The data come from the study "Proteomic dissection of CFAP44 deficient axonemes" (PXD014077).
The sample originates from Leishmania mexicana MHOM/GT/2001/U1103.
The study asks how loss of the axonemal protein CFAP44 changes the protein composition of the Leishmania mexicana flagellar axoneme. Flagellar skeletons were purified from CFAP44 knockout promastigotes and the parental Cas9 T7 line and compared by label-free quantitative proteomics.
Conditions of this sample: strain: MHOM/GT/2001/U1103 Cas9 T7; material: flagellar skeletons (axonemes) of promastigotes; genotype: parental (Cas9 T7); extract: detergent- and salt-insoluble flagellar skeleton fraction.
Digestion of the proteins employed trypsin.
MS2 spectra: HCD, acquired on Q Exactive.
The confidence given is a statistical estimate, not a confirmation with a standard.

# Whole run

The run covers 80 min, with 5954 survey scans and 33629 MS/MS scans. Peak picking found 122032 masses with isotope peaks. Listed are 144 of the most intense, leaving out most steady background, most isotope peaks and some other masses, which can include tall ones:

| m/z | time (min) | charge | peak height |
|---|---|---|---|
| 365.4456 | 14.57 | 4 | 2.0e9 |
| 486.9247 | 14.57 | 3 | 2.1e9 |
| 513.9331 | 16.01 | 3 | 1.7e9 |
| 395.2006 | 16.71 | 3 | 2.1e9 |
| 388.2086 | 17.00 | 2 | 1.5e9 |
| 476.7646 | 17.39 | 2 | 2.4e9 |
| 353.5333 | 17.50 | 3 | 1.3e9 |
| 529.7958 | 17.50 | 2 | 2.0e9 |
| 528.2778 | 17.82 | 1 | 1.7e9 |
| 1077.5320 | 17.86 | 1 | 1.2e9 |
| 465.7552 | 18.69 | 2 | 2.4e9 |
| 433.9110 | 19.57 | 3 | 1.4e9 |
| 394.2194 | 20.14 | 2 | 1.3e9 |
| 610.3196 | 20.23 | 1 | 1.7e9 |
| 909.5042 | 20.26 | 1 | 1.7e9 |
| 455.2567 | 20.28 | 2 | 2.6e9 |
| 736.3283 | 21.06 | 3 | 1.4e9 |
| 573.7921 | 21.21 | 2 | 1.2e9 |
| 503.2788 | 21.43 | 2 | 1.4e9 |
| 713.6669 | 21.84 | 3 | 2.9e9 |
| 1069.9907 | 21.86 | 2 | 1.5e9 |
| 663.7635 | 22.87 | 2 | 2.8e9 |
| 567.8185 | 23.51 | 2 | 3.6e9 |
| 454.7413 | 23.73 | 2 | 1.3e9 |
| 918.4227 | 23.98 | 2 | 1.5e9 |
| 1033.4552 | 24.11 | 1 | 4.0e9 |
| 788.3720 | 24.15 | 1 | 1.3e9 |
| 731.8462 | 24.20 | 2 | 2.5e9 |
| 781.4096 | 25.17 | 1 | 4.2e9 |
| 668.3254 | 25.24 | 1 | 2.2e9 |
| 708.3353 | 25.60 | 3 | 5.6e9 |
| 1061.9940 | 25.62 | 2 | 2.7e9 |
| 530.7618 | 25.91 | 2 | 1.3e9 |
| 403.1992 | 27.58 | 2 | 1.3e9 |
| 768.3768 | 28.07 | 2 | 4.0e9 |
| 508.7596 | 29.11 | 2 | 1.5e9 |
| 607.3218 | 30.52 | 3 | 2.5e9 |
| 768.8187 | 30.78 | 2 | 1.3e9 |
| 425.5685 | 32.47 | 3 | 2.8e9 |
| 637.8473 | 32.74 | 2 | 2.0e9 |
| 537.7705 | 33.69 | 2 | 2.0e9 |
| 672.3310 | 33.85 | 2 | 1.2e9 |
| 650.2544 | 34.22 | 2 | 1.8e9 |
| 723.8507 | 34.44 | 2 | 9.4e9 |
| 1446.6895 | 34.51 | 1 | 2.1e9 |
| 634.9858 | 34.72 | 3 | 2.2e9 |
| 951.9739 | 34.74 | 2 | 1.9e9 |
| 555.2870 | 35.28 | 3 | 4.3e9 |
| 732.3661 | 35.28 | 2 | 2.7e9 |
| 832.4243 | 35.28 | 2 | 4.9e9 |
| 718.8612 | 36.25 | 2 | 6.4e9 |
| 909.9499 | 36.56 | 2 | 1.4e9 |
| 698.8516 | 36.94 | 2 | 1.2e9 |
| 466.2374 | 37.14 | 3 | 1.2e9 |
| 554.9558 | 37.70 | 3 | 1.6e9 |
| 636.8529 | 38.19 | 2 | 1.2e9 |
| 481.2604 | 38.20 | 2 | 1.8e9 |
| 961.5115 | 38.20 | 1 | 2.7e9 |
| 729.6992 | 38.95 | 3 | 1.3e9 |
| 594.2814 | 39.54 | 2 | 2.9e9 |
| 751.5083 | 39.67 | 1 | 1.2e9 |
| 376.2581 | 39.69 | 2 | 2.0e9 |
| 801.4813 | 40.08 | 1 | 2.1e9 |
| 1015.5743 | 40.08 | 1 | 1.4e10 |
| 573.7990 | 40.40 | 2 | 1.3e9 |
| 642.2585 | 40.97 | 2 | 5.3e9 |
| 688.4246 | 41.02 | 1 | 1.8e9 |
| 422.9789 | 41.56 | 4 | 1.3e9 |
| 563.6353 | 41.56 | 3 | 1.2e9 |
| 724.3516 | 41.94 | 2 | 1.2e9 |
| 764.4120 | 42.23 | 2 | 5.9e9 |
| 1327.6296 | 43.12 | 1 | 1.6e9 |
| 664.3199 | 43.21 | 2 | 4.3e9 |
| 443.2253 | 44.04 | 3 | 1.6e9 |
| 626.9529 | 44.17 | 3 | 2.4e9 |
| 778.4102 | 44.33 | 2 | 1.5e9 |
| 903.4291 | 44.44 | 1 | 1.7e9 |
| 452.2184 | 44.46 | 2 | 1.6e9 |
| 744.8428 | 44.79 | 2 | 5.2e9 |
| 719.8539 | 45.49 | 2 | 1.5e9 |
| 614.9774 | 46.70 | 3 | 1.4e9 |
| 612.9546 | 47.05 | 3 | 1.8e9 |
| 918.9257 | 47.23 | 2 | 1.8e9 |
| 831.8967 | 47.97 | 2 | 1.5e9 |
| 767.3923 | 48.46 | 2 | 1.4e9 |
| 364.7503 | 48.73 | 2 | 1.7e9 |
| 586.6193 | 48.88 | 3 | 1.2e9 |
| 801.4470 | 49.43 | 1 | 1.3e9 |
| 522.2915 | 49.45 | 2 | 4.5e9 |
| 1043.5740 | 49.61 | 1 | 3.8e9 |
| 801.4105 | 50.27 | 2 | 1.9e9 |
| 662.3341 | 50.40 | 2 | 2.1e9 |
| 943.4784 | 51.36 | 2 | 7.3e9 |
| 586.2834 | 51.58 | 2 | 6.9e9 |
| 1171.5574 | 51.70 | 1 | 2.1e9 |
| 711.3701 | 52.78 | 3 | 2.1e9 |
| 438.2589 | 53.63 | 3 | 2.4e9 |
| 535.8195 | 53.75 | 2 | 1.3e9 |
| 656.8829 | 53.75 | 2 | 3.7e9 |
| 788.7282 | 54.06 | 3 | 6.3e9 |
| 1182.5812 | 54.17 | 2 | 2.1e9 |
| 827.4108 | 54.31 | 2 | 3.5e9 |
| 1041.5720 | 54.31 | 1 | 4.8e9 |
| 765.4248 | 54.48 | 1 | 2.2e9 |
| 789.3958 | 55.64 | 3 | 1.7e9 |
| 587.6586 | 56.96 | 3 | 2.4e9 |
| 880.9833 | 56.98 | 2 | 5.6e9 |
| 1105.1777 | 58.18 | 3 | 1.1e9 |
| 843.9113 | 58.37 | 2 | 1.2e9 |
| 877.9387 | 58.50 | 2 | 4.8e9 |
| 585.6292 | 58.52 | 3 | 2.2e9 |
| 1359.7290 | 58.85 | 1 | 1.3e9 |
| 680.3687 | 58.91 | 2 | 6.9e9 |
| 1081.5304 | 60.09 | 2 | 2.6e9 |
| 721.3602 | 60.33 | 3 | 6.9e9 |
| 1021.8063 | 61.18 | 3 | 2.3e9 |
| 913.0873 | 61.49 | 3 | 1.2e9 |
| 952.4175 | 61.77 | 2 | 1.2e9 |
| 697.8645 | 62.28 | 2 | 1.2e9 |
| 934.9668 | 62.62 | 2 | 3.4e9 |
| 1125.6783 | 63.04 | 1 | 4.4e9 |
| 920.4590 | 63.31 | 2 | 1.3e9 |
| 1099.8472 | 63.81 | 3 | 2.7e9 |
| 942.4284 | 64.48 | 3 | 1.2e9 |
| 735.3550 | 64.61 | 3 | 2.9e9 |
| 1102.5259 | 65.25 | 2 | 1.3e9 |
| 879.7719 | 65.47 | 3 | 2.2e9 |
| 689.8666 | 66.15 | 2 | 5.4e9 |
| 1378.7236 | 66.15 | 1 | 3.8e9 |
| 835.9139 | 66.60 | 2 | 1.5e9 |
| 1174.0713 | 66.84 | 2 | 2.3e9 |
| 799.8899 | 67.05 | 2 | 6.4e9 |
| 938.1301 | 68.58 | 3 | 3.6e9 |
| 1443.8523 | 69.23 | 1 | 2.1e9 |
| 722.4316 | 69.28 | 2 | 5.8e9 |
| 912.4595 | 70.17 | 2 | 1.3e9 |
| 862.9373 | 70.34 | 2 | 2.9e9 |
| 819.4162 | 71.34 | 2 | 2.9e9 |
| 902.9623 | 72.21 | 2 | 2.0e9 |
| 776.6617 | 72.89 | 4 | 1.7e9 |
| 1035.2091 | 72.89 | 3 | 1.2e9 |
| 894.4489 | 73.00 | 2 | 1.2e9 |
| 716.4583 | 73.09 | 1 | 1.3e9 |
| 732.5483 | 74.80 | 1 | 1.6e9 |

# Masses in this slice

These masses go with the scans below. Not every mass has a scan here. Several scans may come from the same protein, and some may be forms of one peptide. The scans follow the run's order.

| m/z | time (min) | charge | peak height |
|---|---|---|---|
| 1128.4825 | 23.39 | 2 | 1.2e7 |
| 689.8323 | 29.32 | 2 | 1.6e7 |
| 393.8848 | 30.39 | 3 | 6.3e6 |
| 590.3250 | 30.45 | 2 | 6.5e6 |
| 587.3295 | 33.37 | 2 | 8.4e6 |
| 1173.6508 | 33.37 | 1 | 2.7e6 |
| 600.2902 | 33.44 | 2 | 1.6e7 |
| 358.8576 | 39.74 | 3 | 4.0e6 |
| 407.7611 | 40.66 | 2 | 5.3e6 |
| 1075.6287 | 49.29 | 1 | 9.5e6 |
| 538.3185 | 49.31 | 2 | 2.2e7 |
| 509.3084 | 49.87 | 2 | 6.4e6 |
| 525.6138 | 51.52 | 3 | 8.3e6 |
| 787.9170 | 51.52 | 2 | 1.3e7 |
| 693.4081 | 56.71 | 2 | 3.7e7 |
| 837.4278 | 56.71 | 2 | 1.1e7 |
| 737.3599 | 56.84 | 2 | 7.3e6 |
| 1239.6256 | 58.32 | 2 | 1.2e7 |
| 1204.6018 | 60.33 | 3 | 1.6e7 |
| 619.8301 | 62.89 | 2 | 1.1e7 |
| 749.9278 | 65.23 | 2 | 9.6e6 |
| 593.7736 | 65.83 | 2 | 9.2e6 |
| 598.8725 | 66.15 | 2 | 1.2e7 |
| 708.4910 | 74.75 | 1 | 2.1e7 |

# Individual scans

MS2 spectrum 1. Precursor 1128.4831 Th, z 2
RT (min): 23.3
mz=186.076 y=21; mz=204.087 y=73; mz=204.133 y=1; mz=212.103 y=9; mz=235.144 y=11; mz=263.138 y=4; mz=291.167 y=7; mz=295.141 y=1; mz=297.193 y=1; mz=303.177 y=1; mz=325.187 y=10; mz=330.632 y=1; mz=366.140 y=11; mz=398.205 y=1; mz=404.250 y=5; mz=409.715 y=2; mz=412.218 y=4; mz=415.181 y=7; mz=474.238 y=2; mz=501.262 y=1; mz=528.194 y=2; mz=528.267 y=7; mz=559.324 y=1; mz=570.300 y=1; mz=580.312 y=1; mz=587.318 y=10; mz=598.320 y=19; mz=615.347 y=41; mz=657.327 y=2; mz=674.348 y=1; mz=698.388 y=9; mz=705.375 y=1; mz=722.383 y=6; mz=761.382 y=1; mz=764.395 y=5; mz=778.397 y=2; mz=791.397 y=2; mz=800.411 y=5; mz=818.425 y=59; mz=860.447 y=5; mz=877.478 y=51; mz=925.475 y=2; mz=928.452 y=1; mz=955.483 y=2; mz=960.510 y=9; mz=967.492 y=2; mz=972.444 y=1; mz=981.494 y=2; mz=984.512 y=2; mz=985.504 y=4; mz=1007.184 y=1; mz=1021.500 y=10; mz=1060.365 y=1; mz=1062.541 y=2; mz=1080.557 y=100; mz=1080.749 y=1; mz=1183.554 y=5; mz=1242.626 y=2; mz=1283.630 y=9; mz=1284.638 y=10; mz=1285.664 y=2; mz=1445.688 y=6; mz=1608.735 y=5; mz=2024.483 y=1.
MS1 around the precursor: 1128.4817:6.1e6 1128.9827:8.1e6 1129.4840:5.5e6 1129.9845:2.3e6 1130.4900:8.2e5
Putative peptide: VYPN(+1378.48)ISGK 0.90
Source protein: ER membrane protein complex subunit 1 (LMXM_33_4130, E9B5K8)
Marked peaks:
- 204.133: y(2)
- 291.167: y(3)
- 404.250: y(4)
- 615.347: y(6)
- 778.397: y(7)
- 263.138: b(2)
- 474.238: b(4)
- 587.318: b(5)
- 674.348: b(6)
- 501.262: y(5)-NH3
- 598.320: y(6)-NH3
- 761.382: y(7)-NH3
- 570.300: b(5)-NH3
- 657.327: b(6)-NH3
- 235.144: a(2)
- 559.324: a(5)
- 186.076: HexNAc-H2O
- 204.087: HexNAc
- 366.140: HexHexNAc
- 528.194: Hex2HexNAc
- 877.478: Y0
- 1080.557: Y1
- 1283.630: Y2
- 1445.688: Y3
- 212.103: internal-PN
- 325.187: internal-PNI
- 412.218: internal-PNIS
- 1284.638: Y2 isotope

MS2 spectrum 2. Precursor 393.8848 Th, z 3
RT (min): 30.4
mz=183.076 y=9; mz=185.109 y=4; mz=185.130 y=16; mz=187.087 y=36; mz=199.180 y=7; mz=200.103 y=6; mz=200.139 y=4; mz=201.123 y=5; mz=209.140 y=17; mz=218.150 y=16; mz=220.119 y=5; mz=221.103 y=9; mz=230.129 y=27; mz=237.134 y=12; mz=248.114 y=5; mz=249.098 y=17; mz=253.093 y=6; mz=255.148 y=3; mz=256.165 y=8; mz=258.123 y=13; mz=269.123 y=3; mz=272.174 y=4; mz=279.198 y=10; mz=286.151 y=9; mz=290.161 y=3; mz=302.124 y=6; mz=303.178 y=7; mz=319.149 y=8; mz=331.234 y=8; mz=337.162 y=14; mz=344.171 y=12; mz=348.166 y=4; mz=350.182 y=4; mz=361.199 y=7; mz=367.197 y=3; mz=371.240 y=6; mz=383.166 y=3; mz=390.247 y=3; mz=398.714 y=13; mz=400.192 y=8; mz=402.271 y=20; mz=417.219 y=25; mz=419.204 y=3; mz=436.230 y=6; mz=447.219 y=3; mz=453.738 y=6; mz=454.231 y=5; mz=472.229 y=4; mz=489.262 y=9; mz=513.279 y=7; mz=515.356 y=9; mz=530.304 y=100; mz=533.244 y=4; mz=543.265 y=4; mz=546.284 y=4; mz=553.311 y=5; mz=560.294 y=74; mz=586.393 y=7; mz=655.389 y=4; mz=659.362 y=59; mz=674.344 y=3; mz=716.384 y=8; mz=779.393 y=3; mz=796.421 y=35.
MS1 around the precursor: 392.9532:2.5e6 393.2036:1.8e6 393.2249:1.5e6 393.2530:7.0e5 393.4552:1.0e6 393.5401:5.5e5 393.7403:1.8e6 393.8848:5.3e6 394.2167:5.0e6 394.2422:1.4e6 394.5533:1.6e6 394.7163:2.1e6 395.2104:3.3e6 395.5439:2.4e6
Putative peptide: ALAQHVAQWR 0.99
Source protein: Proteasome regulatory non-ATP-ase subunit,putative (LMXM_19_1120, E9AS63)
Marked peaks:
- 361.199: y(2)
- 489.262: y(3)
- 560.294: y(4)
- 659.362: y(5)
- 796.421: y(6)
- 398.714: y(6) 2+
- 185.130: b(2)
- 256.165: b(3)
- 344.171: y(2)-NH3
- 472.229: y(3)-NH3
- 543.265: y(4)-NH3
- 779.393: y(6)-NH3
- 454.231: y(7)-NH3 2+
- 367.197: b(4)-NH3
- 337.162: internal-AQH
- 436.230: internal-AQHV

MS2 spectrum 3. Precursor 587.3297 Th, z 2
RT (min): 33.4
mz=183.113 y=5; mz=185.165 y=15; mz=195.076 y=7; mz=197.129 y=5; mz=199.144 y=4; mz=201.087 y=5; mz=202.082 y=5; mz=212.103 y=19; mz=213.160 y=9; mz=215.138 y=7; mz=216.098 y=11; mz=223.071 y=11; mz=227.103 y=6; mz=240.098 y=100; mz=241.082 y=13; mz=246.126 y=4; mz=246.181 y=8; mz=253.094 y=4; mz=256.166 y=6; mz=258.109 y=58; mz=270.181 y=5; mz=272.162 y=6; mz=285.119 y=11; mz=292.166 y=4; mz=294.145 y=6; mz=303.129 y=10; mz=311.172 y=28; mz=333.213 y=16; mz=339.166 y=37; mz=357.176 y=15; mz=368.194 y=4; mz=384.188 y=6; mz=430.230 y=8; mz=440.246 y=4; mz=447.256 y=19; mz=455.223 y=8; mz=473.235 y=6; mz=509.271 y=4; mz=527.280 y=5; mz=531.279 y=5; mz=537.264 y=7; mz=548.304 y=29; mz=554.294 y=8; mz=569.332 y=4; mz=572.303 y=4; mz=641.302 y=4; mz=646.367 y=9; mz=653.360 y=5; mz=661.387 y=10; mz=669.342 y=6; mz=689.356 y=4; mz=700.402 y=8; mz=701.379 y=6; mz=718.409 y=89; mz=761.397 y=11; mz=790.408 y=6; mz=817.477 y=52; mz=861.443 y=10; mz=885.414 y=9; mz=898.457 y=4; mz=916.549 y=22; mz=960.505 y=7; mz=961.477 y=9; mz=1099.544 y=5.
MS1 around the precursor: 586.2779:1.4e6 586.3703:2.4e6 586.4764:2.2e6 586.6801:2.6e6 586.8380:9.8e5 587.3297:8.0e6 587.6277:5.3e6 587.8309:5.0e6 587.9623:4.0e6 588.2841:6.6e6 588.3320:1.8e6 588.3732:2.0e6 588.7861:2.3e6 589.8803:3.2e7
Putative peptide: EQVVGLTNSVK 0.99
Source protein: Proteasome regulatory non-ATP-ase subunit,putative (LMXM_19_1120, E9AS63)
Marked peaks:
- 246.181: y(2)
- 333.213: y(3)
- 447.256: y(4)
- 548.304: y(5)
- 661.387: y(6)
- 718.409: y(7)
- 817.477: y(8)
- 916.549: y(9)
- 258.109: b(2)
- 357.176: b(3)
- 430.230: y(4)-NH3
- 531.279: y(5)-NH3
- 700.402: y(7)-H2O
- 701.379: y(7)-NH3
- 240.098: b(2)-H2O
- 241.082: b(2)-NH3
- 339.166: b(3)-H2O
- 197.129: internal-LT-H2O
- 199.144: internal-VV
- 202.082: internal-NS
- 215.138: internal-LT
- 216.098: internal-TN
- 256.166: internal-VVG
- 270.181: internal-VGL
- 272.162: internal-GLT
- 285.119: internal-TNS-H2O
- 303.129: internal-TNS
Looks chimeric with: VLVATGNEITR/2 at m/z 586.84, with b(2) 213.160, y(6) 689.356, y(7) 790.408, y(8) 861.443, y(9) 960.505

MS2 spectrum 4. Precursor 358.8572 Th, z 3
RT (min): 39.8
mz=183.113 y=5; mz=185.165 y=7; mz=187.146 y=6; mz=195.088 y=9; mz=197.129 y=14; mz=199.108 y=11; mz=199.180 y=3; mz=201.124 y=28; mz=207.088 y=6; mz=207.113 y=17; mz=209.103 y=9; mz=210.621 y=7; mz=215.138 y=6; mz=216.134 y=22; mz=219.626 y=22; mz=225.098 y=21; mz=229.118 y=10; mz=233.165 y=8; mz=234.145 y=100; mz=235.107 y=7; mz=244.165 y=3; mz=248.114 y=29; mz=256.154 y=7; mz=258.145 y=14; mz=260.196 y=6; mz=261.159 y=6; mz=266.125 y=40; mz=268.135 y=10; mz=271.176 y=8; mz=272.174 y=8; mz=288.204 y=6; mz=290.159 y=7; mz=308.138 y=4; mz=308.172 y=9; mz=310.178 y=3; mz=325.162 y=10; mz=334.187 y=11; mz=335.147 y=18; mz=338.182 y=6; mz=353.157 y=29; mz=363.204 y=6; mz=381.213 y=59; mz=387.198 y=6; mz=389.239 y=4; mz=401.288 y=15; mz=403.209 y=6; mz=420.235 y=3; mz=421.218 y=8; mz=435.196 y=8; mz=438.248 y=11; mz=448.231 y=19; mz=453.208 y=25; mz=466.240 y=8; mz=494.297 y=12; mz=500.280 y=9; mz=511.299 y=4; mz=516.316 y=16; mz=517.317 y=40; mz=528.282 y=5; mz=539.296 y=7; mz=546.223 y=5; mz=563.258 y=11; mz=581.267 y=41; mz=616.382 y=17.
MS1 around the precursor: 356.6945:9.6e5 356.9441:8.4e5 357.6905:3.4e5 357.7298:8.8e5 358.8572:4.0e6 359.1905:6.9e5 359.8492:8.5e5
Putative peptide: GAHSLDLFSK 0.99
Source protein: 3-oxoacyl-(Acyl-carrier protein) reductase,putative (LMXM_24_2030, E9AX49)
Marked peaks:
- 234.145: y(2)
- 381.213: y(3)
- 494.297: y(4)
- 266.125: b(3)
- 353.157: b(4)
- 466.240: b(5)
- 581.267: b(6)
- 421.218: b(8) 2+
- 216.134: y(2)-H2O
- 363.204: y(3)-H2O
- 248.114: b(3)-H2O
- 335.147: b(4)-H2O
- 448.231: b(5)-H2O
- 563.258: b(6)-H2O
- 325.162: a(4)
- 438.248: a(5)
- 183.113: internal-SL-H2O
- 201.124: internal-SL
- 207.088: internal-HS-H2O
- 207.113: internal-FS-CO
- 209.103: internal-AH
- 225.098: internal-HS
- 229.118: internal-LD
- 233.165: internal-LF-CO
- 235.107: internal-FS
- 261.159: internal-LF
- 338.182: internal-HSL
- 453.208: internal-HSLD

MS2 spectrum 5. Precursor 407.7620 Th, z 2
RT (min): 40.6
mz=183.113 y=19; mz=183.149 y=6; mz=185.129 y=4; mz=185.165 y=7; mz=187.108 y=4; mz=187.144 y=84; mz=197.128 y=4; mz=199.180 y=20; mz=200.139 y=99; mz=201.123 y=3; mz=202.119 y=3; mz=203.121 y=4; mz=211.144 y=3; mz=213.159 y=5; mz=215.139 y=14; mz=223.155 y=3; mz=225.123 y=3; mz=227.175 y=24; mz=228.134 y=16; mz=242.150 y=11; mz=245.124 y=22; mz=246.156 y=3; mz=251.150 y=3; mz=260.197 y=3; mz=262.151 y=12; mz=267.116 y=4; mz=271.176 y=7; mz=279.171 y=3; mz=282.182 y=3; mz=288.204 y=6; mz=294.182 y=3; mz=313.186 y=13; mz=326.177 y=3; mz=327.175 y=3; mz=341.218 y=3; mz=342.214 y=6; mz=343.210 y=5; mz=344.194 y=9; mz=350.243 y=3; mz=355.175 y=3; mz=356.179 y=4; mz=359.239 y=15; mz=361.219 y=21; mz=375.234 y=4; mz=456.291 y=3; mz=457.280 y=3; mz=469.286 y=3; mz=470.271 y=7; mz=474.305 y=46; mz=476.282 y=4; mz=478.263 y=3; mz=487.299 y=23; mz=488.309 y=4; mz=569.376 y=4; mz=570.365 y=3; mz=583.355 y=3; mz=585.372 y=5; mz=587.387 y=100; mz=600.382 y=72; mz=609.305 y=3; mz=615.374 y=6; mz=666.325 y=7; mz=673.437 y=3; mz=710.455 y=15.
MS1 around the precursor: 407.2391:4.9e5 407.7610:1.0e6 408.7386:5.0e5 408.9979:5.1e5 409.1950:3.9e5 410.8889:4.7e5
Putative peptide: NILLVSR 0.55; NILSVLR 0.35
Source protein: ER membrane protein complex subunit 1 (LMXM_33_4130, E9B5K8), if the peptide is right
Marked peaks for the leading candidate:
- 262.151: y(2)
- 361.219: y(3)
- 474.305: y(4)
- 587.387: y(5)
- 228.134: b(2)
- 341.218: b(3)
- 245.124: y(2)-NH3
- 343.210: y(3)-H2O
- 344.194: y(3)-NH3
- 456.291: y(4)-H2O
- 457.280: y(4)-NH3
- 569.376: y(5)-H2O
- 570.365: y(5)-NH3
- 200.139: a(2)
- 185.165: internal-LV-CO
- 187.108: internal-VS
- 199.180: internal-IL-CO
- 213.159: internal-LV
- 227.175: internal-IL

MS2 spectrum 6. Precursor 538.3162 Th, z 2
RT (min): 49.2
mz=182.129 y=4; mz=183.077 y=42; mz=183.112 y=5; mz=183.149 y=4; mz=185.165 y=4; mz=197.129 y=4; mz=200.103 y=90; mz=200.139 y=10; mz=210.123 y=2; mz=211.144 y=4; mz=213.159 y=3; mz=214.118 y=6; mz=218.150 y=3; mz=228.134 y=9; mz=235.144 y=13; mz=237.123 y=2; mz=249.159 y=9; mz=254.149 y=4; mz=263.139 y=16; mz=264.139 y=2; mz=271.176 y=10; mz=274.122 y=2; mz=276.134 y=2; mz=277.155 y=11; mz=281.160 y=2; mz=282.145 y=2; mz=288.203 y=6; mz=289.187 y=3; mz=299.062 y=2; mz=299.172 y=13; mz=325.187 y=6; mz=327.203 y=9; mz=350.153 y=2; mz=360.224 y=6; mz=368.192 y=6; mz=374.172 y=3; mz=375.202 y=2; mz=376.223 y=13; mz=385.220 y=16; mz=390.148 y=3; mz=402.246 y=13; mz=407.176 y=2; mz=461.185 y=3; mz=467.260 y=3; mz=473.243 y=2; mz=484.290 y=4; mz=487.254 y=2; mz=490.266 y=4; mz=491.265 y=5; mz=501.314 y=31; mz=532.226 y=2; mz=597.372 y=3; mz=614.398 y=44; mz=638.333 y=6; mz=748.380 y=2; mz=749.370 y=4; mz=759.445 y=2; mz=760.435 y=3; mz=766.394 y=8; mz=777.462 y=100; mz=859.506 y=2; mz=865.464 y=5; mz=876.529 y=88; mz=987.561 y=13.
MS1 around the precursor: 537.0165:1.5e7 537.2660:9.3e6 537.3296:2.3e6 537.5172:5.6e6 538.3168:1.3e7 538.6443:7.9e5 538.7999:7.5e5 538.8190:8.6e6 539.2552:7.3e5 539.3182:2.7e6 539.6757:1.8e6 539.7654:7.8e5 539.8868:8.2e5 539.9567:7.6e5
Putative peptide: AQVYLVNLR 0.99
Source protein: Proteasome regulatory non-ATP-ase subunit,putative (LMXM_19_1120, E9AS63)
Marked peaks:
- 288.203: y(2)
- 402.246: y(3)
- 501.314: y(4)
- 614.398: y(5)
- 777.462: y(6)
- 876.529: y(7)
- 200.103: b(2)
- 299.172: b(3)
- 385.220: y(3)-NH3
- 484.290: y(4)-NH3
- 597.372: y(5)-NH3
- 760.435: y(6)-NH3
- 859.506: y(7)-NH3
- 987.561: y(8)-NH3
- 183.077: b(2)-NH3
- 281.160: b(3)-H2O
- 282.145: b(3)-NH3
- 271.176: a(3)
- 185.165: internal-LV-CO
- 200.139: internal-QV-CO
- 213.159: internal-LV
- 214.118: internal-VN
- 228.134: internal-QV
- 235.144: internal-VY-CO
- 249.159: internal-YL-CO
- 263.139: internal-VY
- 277.155: internal-YL
- 327.203: internal-LVN
- 376.223: internal-VYL
- 490.266: internal-YLVN

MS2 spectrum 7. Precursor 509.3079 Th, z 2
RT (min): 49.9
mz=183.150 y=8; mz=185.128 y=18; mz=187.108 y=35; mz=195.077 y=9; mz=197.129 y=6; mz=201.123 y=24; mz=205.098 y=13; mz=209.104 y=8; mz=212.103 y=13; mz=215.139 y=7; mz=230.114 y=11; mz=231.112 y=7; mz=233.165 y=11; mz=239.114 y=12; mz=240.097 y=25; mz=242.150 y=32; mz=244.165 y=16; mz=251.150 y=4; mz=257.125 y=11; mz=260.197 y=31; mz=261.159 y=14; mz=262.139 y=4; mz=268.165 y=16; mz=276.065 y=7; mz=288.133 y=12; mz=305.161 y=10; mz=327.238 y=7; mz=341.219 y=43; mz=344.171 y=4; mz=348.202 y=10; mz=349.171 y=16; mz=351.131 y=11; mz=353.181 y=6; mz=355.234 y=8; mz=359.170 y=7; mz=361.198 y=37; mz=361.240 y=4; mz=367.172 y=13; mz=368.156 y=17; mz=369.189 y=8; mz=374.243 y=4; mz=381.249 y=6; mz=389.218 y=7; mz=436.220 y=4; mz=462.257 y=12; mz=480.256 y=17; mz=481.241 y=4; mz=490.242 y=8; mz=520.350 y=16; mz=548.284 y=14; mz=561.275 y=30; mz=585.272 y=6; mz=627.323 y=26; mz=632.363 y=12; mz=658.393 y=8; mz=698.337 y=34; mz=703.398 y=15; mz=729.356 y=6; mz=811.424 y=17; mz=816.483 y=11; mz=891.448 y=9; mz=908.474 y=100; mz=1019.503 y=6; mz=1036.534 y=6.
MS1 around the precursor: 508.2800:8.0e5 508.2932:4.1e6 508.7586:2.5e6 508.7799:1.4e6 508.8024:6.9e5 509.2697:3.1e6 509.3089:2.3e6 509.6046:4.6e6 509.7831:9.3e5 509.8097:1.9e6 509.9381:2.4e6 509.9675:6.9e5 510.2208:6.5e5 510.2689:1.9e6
Putative peptide: TVIAGLLSDK picked at isotope +1 0.85
Source protein: Proteasome regulatory non-ATP-ase subunit,putative (LMXM_19_1120, E9AS63)
Marked peaks:
- 262.139: y(2)
- 349.171: y(3)
- 462.257: y(4)
- 632.363: y(6)
- 703.398: y(7)
- 816.483: y(8)
- 201.123: b(2)

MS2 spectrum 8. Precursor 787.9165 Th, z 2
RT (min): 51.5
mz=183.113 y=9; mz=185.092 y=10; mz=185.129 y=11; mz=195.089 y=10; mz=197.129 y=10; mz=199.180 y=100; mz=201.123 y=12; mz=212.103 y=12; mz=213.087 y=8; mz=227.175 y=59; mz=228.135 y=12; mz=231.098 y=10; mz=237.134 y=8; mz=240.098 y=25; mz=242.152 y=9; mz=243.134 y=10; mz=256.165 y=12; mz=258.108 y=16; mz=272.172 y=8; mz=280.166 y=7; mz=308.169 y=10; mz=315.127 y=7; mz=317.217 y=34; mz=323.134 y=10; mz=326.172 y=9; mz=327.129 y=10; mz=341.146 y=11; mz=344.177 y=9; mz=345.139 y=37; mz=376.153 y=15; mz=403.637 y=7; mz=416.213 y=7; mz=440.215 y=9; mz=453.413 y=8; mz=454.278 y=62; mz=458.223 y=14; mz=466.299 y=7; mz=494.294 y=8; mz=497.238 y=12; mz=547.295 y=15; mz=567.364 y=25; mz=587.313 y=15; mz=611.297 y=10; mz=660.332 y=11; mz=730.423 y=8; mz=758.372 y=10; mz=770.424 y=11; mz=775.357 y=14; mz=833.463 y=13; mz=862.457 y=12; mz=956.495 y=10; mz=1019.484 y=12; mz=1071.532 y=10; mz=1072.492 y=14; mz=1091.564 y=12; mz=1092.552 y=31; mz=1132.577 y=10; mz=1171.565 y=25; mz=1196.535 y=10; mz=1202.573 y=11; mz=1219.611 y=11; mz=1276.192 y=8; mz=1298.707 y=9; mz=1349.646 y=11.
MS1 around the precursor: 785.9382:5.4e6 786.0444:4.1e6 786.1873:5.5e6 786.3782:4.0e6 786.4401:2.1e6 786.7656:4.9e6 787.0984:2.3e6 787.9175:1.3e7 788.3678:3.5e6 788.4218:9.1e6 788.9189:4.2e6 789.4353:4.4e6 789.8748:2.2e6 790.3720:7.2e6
Putative peptide: LLEQTEMYLHGLK 0.99
Source protein: Proteasome regulatory non-ATP-ase subunit,putative (LMXM_19_1120, E9AS63)
Marked peaks:
- 317.217: y(3)
- 454.278: y(4)
- 567.364: y(5)
- 730.423: y(6)
- 1219.611: y(10)
- 227.175: b(2)
- 199.180: a(2)
- 308.169: internal-LHG

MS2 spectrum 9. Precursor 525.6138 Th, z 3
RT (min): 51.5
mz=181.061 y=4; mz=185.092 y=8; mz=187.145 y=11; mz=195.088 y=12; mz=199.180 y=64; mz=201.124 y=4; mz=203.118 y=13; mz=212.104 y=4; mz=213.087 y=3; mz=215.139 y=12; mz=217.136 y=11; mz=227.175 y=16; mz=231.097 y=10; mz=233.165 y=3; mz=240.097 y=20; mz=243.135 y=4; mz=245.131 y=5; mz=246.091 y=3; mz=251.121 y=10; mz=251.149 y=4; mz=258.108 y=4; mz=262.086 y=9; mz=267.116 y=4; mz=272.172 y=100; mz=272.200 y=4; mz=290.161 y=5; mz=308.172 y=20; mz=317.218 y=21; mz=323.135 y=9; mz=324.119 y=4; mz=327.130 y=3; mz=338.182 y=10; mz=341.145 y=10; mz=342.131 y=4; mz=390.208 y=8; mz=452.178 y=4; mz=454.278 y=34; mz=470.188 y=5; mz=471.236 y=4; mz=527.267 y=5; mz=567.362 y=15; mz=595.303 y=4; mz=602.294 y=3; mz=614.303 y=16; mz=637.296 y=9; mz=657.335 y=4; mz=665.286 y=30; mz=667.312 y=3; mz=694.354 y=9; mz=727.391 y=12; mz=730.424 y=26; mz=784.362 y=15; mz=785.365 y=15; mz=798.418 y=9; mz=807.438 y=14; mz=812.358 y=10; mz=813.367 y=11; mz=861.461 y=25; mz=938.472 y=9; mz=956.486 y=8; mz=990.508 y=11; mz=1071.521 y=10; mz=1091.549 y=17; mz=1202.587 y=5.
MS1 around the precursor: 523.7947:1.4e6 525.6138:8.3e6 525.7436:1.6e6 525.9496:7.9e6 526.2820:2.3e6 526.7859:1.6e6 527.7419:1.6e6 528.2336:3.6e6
Same neutral mass as scan 8, at another charge and at about the same time. The peaks in common include scan 8's b(2), y(3), y(4), y(5) and y(6).
Putative peptide: LLEQTEMYLHGLK 0.99
Source protein: Proteasome regulatory non-ATP-ase subunit,putative (LMXM_19_1120, E9AS63)
Marked peaks:
- 317.218: y(3)
- 454.278: y(4)
- 567.362: y(5)
- 730.424: y(6)
- 861.461: y(7)
- 990.508: y(8)
- 1091.549: y(9)
- 227.175: b(2)
- 1202.587: y(10)-NH3
- 199.180: a(2)
- 308.172: internal-LHG
- 471.236: internal-YLHG

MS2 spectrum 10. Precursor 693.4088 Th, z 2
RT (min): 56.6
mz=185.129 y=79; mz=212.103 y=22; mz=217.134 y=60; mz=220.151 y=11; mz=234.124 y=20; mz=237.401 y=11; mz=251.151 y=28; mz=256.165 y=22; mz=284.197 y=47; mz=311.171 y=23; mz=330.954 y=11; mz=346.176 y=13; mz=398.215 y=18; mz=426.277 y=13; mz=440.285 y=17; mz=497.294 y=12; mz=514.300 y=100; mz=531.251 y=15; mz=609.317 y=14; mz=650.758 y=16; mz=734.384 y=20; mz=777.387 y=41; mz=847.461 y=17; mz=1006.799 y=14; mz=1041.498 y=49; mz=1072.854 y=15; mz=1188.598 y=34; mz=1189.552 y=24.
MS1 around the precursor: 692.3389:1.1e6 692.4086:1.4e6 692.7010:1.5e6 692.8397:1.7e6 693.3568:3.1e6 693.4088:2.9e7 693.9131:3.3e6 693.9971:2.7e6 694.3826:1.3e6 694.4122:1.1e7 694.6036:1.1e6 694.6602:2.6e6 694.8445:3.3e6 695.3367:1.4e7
Putative peptide: AIVVGVIGYPNVGK 0.90
Source protein: GTPase protein (LMXM_32_2400, E9B479)
Marked peaks:
- 514.300: y(5)
- 734.384: y(7)
- 847.461: y(8)
- 185.129: b(2)
- 284.197: b(3)
- 440.285: b(5)
- 256.165: internal-VVG
- 311.171: internal-PNV

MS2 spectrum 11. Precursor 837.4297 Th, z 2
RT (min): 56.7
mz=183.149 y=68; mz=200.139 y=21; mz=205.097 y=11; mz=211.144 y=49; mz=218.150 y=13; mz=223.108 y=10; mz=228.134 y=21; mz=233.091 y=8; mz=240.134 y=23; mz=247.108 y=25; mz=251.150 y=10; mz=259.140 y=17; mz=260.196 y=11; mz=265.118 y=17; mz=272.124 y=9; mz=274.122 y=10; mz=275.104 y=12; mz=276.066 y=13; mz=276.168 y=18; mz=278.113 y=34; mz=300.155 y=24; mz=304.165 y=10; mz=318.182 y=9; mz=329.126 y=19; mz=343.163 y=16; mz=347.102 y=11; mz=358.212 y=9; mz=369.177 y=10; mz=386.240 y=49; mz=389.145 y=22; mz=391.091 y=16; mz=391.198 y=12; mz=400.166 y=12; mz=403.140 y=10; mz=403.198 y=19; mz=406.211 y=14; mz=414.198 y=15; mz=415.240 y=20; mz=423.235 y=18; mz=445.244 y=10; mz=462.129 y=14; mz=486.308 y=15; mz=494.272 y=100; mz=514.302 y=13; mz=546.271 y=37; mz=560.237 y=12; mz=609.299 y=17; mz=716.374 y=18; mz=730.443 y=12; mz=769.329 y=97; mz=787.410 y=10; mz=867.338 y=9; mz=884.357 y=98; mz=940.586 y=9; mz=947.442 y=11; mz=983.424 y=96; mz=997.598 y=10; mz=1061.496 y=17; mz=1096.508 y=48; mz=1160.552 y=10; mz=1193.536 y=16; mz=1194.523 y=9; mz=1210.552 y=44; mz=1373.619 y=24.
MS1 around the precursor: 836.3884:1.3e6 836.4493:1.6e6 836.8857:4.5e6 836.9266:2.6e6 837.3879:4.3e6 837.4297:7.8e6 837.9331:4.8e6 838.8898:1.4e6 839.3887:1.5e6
Putative peptide: PLFGVVNC(+57.02)AGIC(+57.02)PAAK 0.99
Source protein: 3-oxoacyl-(Acyl-carrier protein) reductase,putative (LMXM_24_2030, E9AX49)
Marked peaks:
- 218.150: y(2)
- 386.240: y(4)
- 546.271: y(5)
- 716.374: y(7)
- 787.410: y(8)
- 947.442: y(9)
- 1061.496: y(10)
- 1160.552: y(11)
- 211.144: b(2)
- 358.212: b(3)
- 514.302: b(5)
- 200.139: y(2)-H2O
- 183.149: a(2)
- 486.308: a(5)
- 240.134: internal-PAA
- 304.165: internal-FGV
- 318.182: internal-LFG
- 329.126: internal-C(+57.02)PA
- 400.166: internal-C(+57.02)PAA
- 403.140: internal-NC(+57.02)AG

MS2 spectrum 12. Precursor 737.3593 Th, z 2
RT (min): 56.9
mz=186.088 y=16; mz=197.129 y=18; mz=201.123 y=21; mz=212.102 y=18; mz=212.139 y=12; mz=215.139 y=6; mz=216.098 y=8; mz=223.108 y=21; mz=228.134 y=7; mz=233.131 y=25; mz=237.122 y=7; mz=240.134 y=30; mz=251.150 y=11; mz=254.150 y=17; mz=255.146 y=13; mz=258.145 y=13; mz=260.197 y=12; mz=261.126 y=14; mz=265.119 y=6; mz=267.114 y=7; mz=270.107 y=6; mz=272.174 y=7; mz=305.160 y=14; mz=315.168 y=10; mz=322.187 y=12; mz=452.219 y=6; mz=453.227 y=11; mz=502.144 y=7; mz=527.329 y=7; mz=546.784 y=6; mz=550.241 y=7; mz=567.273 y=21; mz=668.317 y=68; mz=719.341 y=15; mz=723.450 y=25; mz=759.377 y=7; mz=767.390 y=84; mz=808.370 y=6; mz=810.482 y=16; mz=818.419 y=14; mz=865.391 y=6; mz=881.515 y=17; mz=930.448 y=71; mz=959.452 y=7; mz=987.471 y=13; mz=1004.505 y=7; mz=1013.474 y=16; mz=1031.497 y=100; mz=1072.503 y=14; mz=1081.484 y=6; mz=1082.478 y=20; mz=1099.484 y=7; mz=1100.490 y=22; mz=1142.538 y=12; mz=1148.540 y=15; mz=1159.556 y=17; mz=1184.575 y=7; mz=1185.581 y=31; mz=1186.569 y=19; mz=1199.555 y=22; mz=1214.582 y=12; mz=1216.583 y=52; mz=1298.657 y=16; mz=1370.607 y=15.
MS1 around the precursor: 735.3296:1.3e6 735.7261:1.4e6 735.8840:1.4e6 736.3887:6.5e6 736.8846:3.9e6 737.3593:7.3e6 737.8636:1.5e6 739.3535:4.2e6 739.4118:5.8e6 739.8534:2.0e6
Putative peptide: GSLGQTYVTNMFR 0.99
Source protein: GTPase protein (LMXM_32_2400, E9B479)
Marked peaks:
- 322.187: y(2)
- 453.227: y(3)
- 567.273: y(4)
- 668.317: y(5)
- 767.390: y(6)
- 930.448: y(7)
- 1031.497: y(8)
- 1159.556: y(9)
- 1216.583: y(10)
- 258.145: b(3)
- 315.168: b(4)
- 305.160: y(2)-NH3
- 550.241: y(4)-NH3
- 1142.538: y(9)-NH3
- 1199.555: y(10)-NH3
- 240.134: b(3)-H2O
- 186.088: internal-GQ
- 201.123: internal-SL
- 216.098: internal-TN
- 237.122: internal-TY-CO
- 265.119: internal-TY

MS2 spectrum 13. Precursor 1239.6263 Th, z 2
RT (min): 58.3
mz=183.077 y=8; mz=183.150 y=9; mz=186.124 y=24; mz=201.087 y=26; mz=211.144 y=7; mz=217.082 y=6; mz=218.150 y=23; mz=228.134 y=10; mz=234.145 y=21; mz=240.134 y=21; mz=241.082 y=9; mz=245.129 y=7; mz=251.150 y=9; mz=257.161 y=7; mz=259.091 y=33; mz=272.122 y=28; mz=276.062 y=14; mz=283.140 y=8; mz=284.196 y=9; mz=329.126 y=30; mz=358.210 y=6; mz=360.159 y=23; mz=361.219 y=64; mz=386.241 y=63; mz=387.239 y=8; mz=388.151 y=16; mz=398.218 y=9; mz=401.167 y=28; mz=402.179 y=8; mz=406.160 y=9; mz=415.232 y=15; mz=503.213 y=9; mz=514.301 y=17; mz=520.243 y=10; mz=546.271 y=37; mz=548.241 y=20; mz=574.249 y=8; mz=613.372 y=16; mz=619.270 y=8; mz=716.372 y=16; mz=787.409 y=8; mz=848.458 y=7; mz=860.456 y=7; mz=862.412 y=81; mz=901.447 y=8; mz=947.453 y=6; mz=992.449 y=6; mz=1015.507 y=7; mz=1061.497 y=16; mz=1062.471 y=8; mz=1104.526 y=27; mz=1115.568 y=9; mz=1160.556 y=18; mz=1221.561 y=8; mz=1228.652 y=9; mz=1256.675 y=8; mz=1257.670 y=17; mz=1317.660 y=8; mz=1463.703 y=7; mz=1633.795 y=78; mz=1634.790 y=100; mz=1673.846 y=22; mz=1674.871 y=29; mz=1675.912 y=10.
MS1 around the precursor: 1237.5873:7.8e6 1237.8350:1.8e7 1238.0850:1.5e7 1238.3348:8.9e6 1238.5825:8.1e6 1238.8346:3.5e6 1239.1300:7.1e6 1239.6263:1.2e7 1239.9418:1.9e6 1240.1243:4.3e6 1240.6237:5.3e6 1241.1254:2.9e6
Putative peptide: AAEEFAGKPLFGVVNC(+57.02)AGIC(+57.02)PAAK picked at isotope +1 0.99
Source protein: 3-oxoacyl-(Acyl-carrier protein) reductase,putative (LMXM_24_2030, E9AX49)
Marked peaks:
- 218.150: y(2)
- 386.241: y(4)
- 546.271: y(5)
- 716.372: y(7)
- 787.409: y(8)
- 947.453: y(9)
- 1061.497: y(10)
- 1160.556: y(11)
- 1463.703: y(14)
- 1673.846: y(16)
- 272.122: b(3)
- 401.167: b(4)
- 548.241: b(5)
- 619.270: b(6)
- 901.447: b(9)
- 1317.660: b(13)
- 520.243: a(5)
- 240.134: internal-PAA
- 257.161: internal-AGK
- 329.126: internal-C(+57.02)PA
- 358.210: internal-PLF
- 388.151: internal-EEF-H2O
- 402.179: internal-C(+57.02)AGI
- 406.160: internal-EEF
- 415.232: internal-PLFG
- 514.301: internal-PLFGV
- 613.372: internal-PLFGVV

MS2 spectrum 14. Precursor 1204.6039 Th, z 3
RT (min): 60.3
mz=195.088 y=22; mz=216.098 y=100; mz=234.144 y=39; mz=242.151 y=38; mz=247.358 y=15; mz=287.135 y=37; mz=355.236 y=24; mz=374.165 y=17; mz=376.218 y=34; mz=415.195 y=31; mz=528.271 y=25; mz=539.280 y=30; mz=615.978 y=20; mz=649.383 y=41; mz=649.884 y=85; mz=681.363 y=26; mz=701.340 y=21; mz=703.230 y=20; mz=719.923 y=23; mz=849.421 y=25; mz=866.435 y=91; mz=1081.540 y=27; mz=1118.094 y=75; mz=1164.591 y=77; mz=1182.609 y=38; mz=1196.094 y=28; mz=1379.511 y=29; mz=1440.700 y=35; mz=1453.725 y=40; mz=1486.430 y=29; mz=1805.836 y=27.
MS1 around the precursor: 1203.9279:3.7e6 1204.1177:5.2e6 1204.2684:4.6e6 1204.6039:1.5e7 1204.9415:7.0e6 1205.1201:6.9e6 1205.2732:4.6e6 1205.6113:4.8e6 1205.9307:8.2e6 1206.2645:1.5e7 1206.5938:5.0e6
Putative peptide: NTAQIGADEDRGVIVNTASVAAYEGQIGQAAYAASK picked at isotope +2 0.85
Source protein: 3-oxoacyl-(Acyl-carrier protein) reductase,putative (LMXM_24_2030, E9AX49)
Marked peaks:
- 234.144: y(2)
- 376.218: y(4)
- 539.280: y(5)
- 681.363: y(7)
- 866.435: y(9)
- 1164.591: y(12)
- 849.421: y(17) 2+
- 216.098: b(2)
- 287.135: b(3)
- 415.195: b(4)
- 528.271: b(5)
- 1440.700: b(14)
- 1182.609: y(24)-H2O 2+
- 242.151: internal-QI
- 374.165: internal-NTAS

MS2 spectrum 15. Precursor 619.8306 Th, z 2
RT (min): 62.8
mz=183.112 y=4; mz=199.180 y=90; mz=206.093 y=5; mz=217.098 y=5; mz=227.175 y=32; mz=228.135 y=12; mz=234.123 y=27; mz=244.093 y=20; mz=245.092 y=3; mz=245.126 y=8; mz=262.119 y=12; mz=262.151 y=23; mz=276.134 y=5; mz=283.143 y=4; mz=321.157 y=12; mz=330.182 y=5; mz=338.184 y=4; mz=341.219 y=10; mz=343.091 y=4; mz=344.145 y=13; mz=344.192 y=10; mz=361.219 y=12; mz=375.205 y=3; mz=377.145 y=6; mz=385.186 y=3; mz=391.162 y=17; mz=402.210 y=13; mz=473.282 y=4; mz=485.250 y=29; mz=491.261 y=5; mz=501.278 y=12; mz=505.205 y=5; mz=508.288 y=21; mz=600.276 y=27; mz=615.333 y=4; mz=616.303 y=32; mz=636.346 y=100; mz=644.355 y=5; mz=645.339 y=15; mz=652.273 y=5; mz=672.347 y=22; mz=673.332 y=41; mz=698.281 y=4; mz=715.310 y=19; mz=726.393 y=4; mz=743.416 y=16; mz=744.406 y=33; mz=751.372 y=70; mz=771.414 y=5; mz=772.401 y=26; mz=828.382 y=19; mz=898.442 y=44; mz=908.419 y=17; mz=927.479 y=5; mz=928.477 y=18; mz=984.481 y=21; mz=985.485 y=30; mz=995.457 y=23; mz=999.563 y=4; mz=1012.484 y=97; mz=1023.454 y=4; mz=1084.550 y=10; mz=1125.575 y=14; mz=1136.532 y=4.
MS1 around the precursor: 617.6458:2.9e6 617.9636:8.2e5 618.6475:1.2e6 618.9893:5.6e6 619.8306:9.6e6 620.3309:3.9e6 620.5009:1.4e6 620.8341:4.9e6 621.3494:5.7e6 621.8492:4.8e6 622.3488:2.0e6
Putative peptide: LLNFDQFVSR 0.99
Source protein: Proteasome regulatory non-ATP-ase subunit,putative (LMXM_19_1120, E9AS63)
Marked peaks:
- 262.151: y(2)
- 361.219: y(3)
- 508.288: y(4)
- 636.346: y(5)
- 751.372: y(6)
- 898.442: y(7)
- 1012.484: y(8)
- 1125.575: y(9)
- 227.175: b(2)
- 341.219: b(3)
- 245.126: y(2)-NH3
- 344.192: y(3)-NH3
- 491.261: y(4)-NH3
- 995.457: y(8)-NH3
- 199.180: a(2)
- 228.135: internal-LN
- 234.123: internal-NF-CO
- 244.093: internal-DQ
- 262.119: internal-NF
- 276.134: internal-QF
- 375.205: internal-LNF
- 377.145: internal-NFD
- 391.162: internal-FDQ
- 505.205: internal-NFDQ

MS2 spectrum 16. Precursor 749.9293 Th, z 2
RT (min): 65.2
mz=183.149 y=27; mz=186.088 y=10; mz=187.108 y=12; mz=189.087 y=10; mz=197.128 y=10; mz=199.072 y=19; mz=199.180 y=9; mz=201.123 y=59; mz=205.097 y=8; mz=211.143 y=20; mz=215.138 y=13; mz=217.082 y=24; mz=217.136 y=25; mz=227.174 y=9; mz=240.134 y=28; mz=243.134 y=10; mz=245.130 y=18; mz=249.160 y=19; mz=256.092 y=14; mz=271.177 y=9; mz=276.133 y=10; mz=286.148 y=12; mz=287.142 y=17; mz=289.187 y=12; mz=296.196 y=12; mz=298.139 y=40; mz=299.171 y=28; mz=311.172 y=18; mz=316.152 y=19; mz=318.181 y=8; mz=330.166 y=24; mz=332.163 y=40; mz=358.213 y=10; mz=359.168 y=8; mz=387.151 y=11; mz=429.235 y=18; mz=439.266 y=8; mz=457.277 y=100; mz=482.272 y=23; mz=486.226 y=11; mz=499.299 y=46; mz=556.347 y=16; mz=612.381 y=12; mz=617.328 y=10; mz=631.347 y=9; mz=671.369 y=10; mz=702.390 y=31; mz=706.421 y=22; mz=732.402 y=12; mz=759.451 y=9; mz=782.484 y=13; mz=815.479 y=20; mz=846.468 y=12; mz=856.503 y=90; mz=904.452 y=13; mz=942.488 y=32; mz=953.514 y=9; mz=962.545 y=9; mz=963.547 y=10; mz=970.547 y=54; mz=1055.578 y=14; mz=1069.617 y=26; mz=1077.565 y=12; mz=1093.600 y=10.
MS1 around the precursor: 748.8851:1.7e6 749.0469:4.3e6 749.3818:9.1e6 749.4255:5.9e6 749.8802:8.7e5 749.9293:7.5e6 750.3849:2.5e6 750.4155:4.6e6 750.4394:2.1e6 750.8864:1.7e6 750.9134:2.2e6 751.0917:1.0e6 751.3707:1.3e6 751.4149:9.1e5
Putative peptide: VSELVNPFLPVQR picked at isotope +1 0.99
Source protein: GTPase protein (LMXM_32_2400, E9B479)
Marked peaks:
- 499.299: y(4)
- 612.381: y(5)
- 759.451: y(6)
- 856.503: y(7)
- 970.547: y(8)
- 1069.617: y(9)
- 187.108: b(2)
- 316.152: b(3)
- 429.235: b(4)
- 286.148: y(2)-NH3
- 482.272: y(4)-NH3
- 953.514: y(8)-NH3
- 298.139: b(3)-H2O
- 311.172: internal-VNP
- 330.166: internal-SEL
- 358.213: internal-PFL

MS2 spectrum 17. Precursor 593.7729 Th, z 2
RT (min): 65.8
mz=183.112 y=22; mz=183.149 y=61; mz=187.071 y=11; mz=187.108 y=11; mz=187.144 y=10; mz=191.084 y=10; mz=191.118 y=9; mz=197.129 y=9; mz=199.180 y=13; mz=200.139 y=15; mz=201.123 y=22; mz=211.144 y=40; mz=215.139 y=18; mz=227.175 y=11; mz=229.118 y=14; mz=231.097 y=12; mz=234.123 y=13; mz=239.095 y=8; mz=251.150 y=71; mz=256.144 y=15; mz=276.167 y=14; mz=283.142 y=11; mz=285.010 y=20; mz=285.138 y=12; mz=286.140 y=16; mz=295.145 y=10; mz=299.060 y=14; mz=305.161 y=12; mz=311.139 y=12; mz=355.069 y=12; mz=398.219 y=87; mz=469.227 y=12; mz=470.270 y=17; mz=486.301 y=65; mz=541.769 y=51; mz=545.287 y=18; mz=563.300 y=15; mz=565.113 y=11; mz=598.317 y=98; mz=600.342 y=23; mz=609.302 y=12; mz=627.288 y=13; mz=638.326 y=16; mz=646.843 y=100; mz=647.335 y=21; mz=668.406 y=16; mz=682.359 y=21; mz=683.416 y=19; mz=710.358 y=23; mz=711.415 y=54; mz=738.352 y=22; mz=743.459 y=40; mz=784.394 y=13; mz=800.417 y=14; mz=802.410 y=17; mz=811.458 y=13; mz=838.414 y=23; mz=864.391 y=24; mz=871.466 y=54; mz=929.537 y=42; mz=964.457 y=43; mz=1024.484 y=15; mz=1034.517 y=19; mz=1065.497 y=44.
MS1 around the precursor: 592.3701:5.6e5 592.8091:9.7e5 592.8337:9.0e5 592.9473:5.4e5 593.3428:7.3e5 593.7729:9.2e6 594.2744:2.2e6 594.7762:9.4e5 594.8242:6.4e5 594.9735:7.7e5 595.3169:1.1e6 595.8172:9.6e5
Putative peptide: unidentified

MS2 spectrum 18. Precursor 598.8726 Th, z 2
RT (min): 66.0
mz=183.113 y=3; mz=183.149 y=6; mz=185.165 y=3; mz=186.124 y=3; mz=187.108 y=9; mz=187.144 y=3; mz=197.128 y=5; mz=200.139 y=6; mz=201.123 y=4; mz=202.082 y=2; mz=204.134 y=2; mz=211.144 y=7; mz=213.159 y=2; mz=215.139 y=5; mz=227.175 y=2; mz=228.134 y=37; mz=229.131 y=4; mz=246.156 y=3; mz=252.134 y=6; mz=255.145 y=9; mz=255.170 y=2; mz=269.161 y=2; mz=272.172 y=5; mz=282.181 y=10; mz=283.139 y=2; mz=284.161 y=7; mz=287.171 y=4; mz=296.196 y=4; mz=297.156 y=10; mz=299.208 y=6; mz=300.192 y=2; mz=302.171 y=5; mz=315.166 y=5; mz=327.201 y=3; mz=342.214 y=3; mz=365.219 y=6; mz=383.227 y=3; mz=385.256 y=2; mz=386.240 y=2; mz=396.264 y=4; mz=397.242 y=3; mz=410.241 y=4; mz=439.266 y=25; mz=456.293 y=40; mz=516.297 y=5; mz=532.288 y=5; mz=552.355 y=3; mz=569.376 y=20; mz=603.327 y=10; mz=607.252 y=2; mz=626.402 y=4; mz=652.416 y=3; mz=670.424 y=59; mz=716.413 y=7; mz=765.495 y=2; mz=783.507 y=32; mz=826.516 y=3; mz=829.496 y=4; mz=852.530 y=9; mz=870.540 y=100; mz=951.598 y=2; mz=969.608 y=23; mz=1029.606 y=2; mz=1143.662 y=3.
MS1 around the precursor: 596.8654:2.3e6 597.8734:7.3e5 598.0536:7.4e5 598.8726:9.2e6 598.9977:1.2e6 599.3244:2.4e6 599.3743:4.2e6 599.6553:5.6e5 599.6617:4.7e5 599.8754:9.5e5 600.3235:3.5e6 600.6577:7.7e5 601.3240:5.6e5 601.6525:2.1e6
Putative peptide: GGIVSLTLPLAR 0.99
Source protein: 3-oxoacyl-(Acyl-carrier protein) reductase,putative (LMXM_24_2030, E9AX49)
Marked peaks:
- 246.156: y(2)
- 456.293: y(4)
- 569.376: y(5)
- 670.424: y(6)
- 783.507: y(7)
- 870.540: y(8)
- 969.608: y(9)
- 228.134: b(3)
- 327.201: b(4)
- 229.131: y(2)-NH3
- 342.214: y(3)-NH3
- 439.266: y(4)-NH3
- 552.355: y(5)-NH3
- 652.416: y(6)-H2O
- 765.495: y(7)-H2O
- 852.530: y(8)-H2O
- 200.139: a(3)
- 299.208: a(4)
- 183.113: internal-SL-H2O
- 183.149: internal-LP-CO
- 185.165: internal-IV-CO
- 187.144: internal-LT-CO
- 197.128: internal-LT-H2O
- 201.123: internal-SL
- 211.144: internal-LP
- 213.159: internal-IV
- 215.139: internal-LT
- 282.181: internal-PLA
- 284.161: internal-SLT-H2O
- 300.192: internal-IVS
- 302.171: internal-SLT
Looks chimeric with: SVTPMHNSLLLSMIPR/3 at m/z 599.33, with b(2) 187.108, y(2) 272.172, y(3) 385.256, y(4) 516.297, y(5) 603.327, y(6) 716.413, y(7) 829.496, y(9) 1029.606, y(10) 1143.662

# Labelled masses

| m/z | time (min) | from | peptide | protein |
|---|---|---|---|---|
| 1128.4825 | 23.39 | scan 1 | VYPN(+1378.48)ISGK | ER membrane protein complex subunit 1 (E9B5K8) |
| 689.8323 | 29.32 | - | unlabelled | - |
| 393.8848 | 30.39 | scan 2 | ALAQHVAQWR | Proteasome regulatory non-ATP-ase subunit,putative (E9AS63) |
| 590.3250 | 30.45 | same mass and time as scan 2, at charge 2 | ALAQHVAQWR | Proteasome regulatory non-ATP-ase subunit,putative (E9AS63) |
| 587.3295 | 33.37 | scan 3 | EQVVGLTNSVK | Proteasome regulatory non-ATP-ase subunit,putative (E9AS63) |
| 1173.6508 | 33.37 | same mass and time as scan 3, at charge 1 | EQVVGLTNSVK | Proteasome regulatory non-ATP-ase subunit,putative (E9AS63) |
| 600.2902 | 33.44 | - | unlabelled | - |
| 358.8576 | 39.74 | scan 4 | GAHSLDLFSK | 3-oxoacyl-(Acyl-carrier protein) reductase,putative (E9AX49) |
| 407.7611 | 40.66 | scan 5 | NILLVSR (uncertain) | ER membrane protein complex subunit 1 (E9B5K8), if the peptide is right |
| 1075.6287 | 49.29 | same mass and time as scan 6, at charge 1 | AQVYLVNLR | Proteasome regulatory non-ATP-ase subunit,putative (E9AS63) |
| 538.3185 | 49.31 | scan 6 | AQVYLVNLR | Proteasome regulatory non-ATP-ase subunit,putative (E9AS63) |
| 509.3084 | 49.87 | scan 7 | TVIAGLLSDK picked at isotope +1 | Proteasome regulatory non-ATP-ase subunit,putative (E9AS63) |
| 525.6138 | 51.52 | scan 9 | LLEQTEMYLHGLK | Proteasome regulatory non-ATP-ase subunit,putative (E9AS63) |
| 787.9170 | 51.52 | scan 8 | LLEQTEMYLHGLK | Proteasome regulatory non-ATP-ase subunit,putative (E9AS63) |
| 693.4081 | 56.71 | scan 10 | AIVVGVIGYPNVGK | GTPase protein (E9B479) |
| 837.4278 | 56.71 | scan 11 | PLFGVVNC(+57.02)AGIC(+57.02)PAAK | 3-oxoacyl-(Acyl-carrier protein) reductase,putative (E9AX49) |
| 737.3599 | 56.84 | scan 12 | GSLGQTYVTNMFR | GTPase protein (E9B479) |
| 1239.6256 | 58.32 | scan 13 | AAEEFAGKPLFGVVNC(+57.02)AGIC(+57.02)PAAK picked at isotope +1 | 3-oxoacyl-(Acyl-carrier protein) reductase,putative (E9AX49) |
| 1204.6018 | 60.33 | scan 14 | NTAQIGADEDRGVIVNTASVAAYEGQIGQAAYAASK picked at isotope +2 | 3-oxoacyl-(Acyl-carrier protein) reductase,putative (E9AX49) |
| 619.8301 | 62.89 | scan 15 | LLNFDQFVSR | Proteasome regulatory non-ATP-ase subunit,putative (E9AS63) |
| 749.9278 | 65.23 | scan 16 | VSELVNPFLPVQR picked at isotope +1 | GTPase protein (E9B479) |
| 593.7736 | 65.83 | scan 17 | unlabelled | - |
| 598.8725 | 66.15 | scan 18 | GGIVSLTLPLAR | 3-oxoacyl-(Acyl-carrier protein) reductase,putative (E9AX49) |
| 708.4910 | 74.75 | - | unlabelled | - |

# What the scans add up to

- Scans 2, 3, 6, 7, 8, 9 and 15: 6 peptides of Proteasome regulatory non-ATP-ase subunit,putative (LMXM_19_1120, E9AS63). These scans cover residues 8-16, 158-170, 229-238, 245-254 and 384-404 of its 412 residues.
- Scans 4, 11, 13, 14 and 18: 5 peptides of 3-oxoacyl-(Acyl-carrier protein) reductase,putative (LMXM_24_2030, E9AX49). These scans cover residues 76-99, 105-114 and 137-184 of its 259 residues.
- Scans 10, 12 and 16: 3 peptides of GTPase protein (LMXM_32_2400, E9B479). These scans cover residues 274-286, 302-315 and 375-387 of its 566 residues.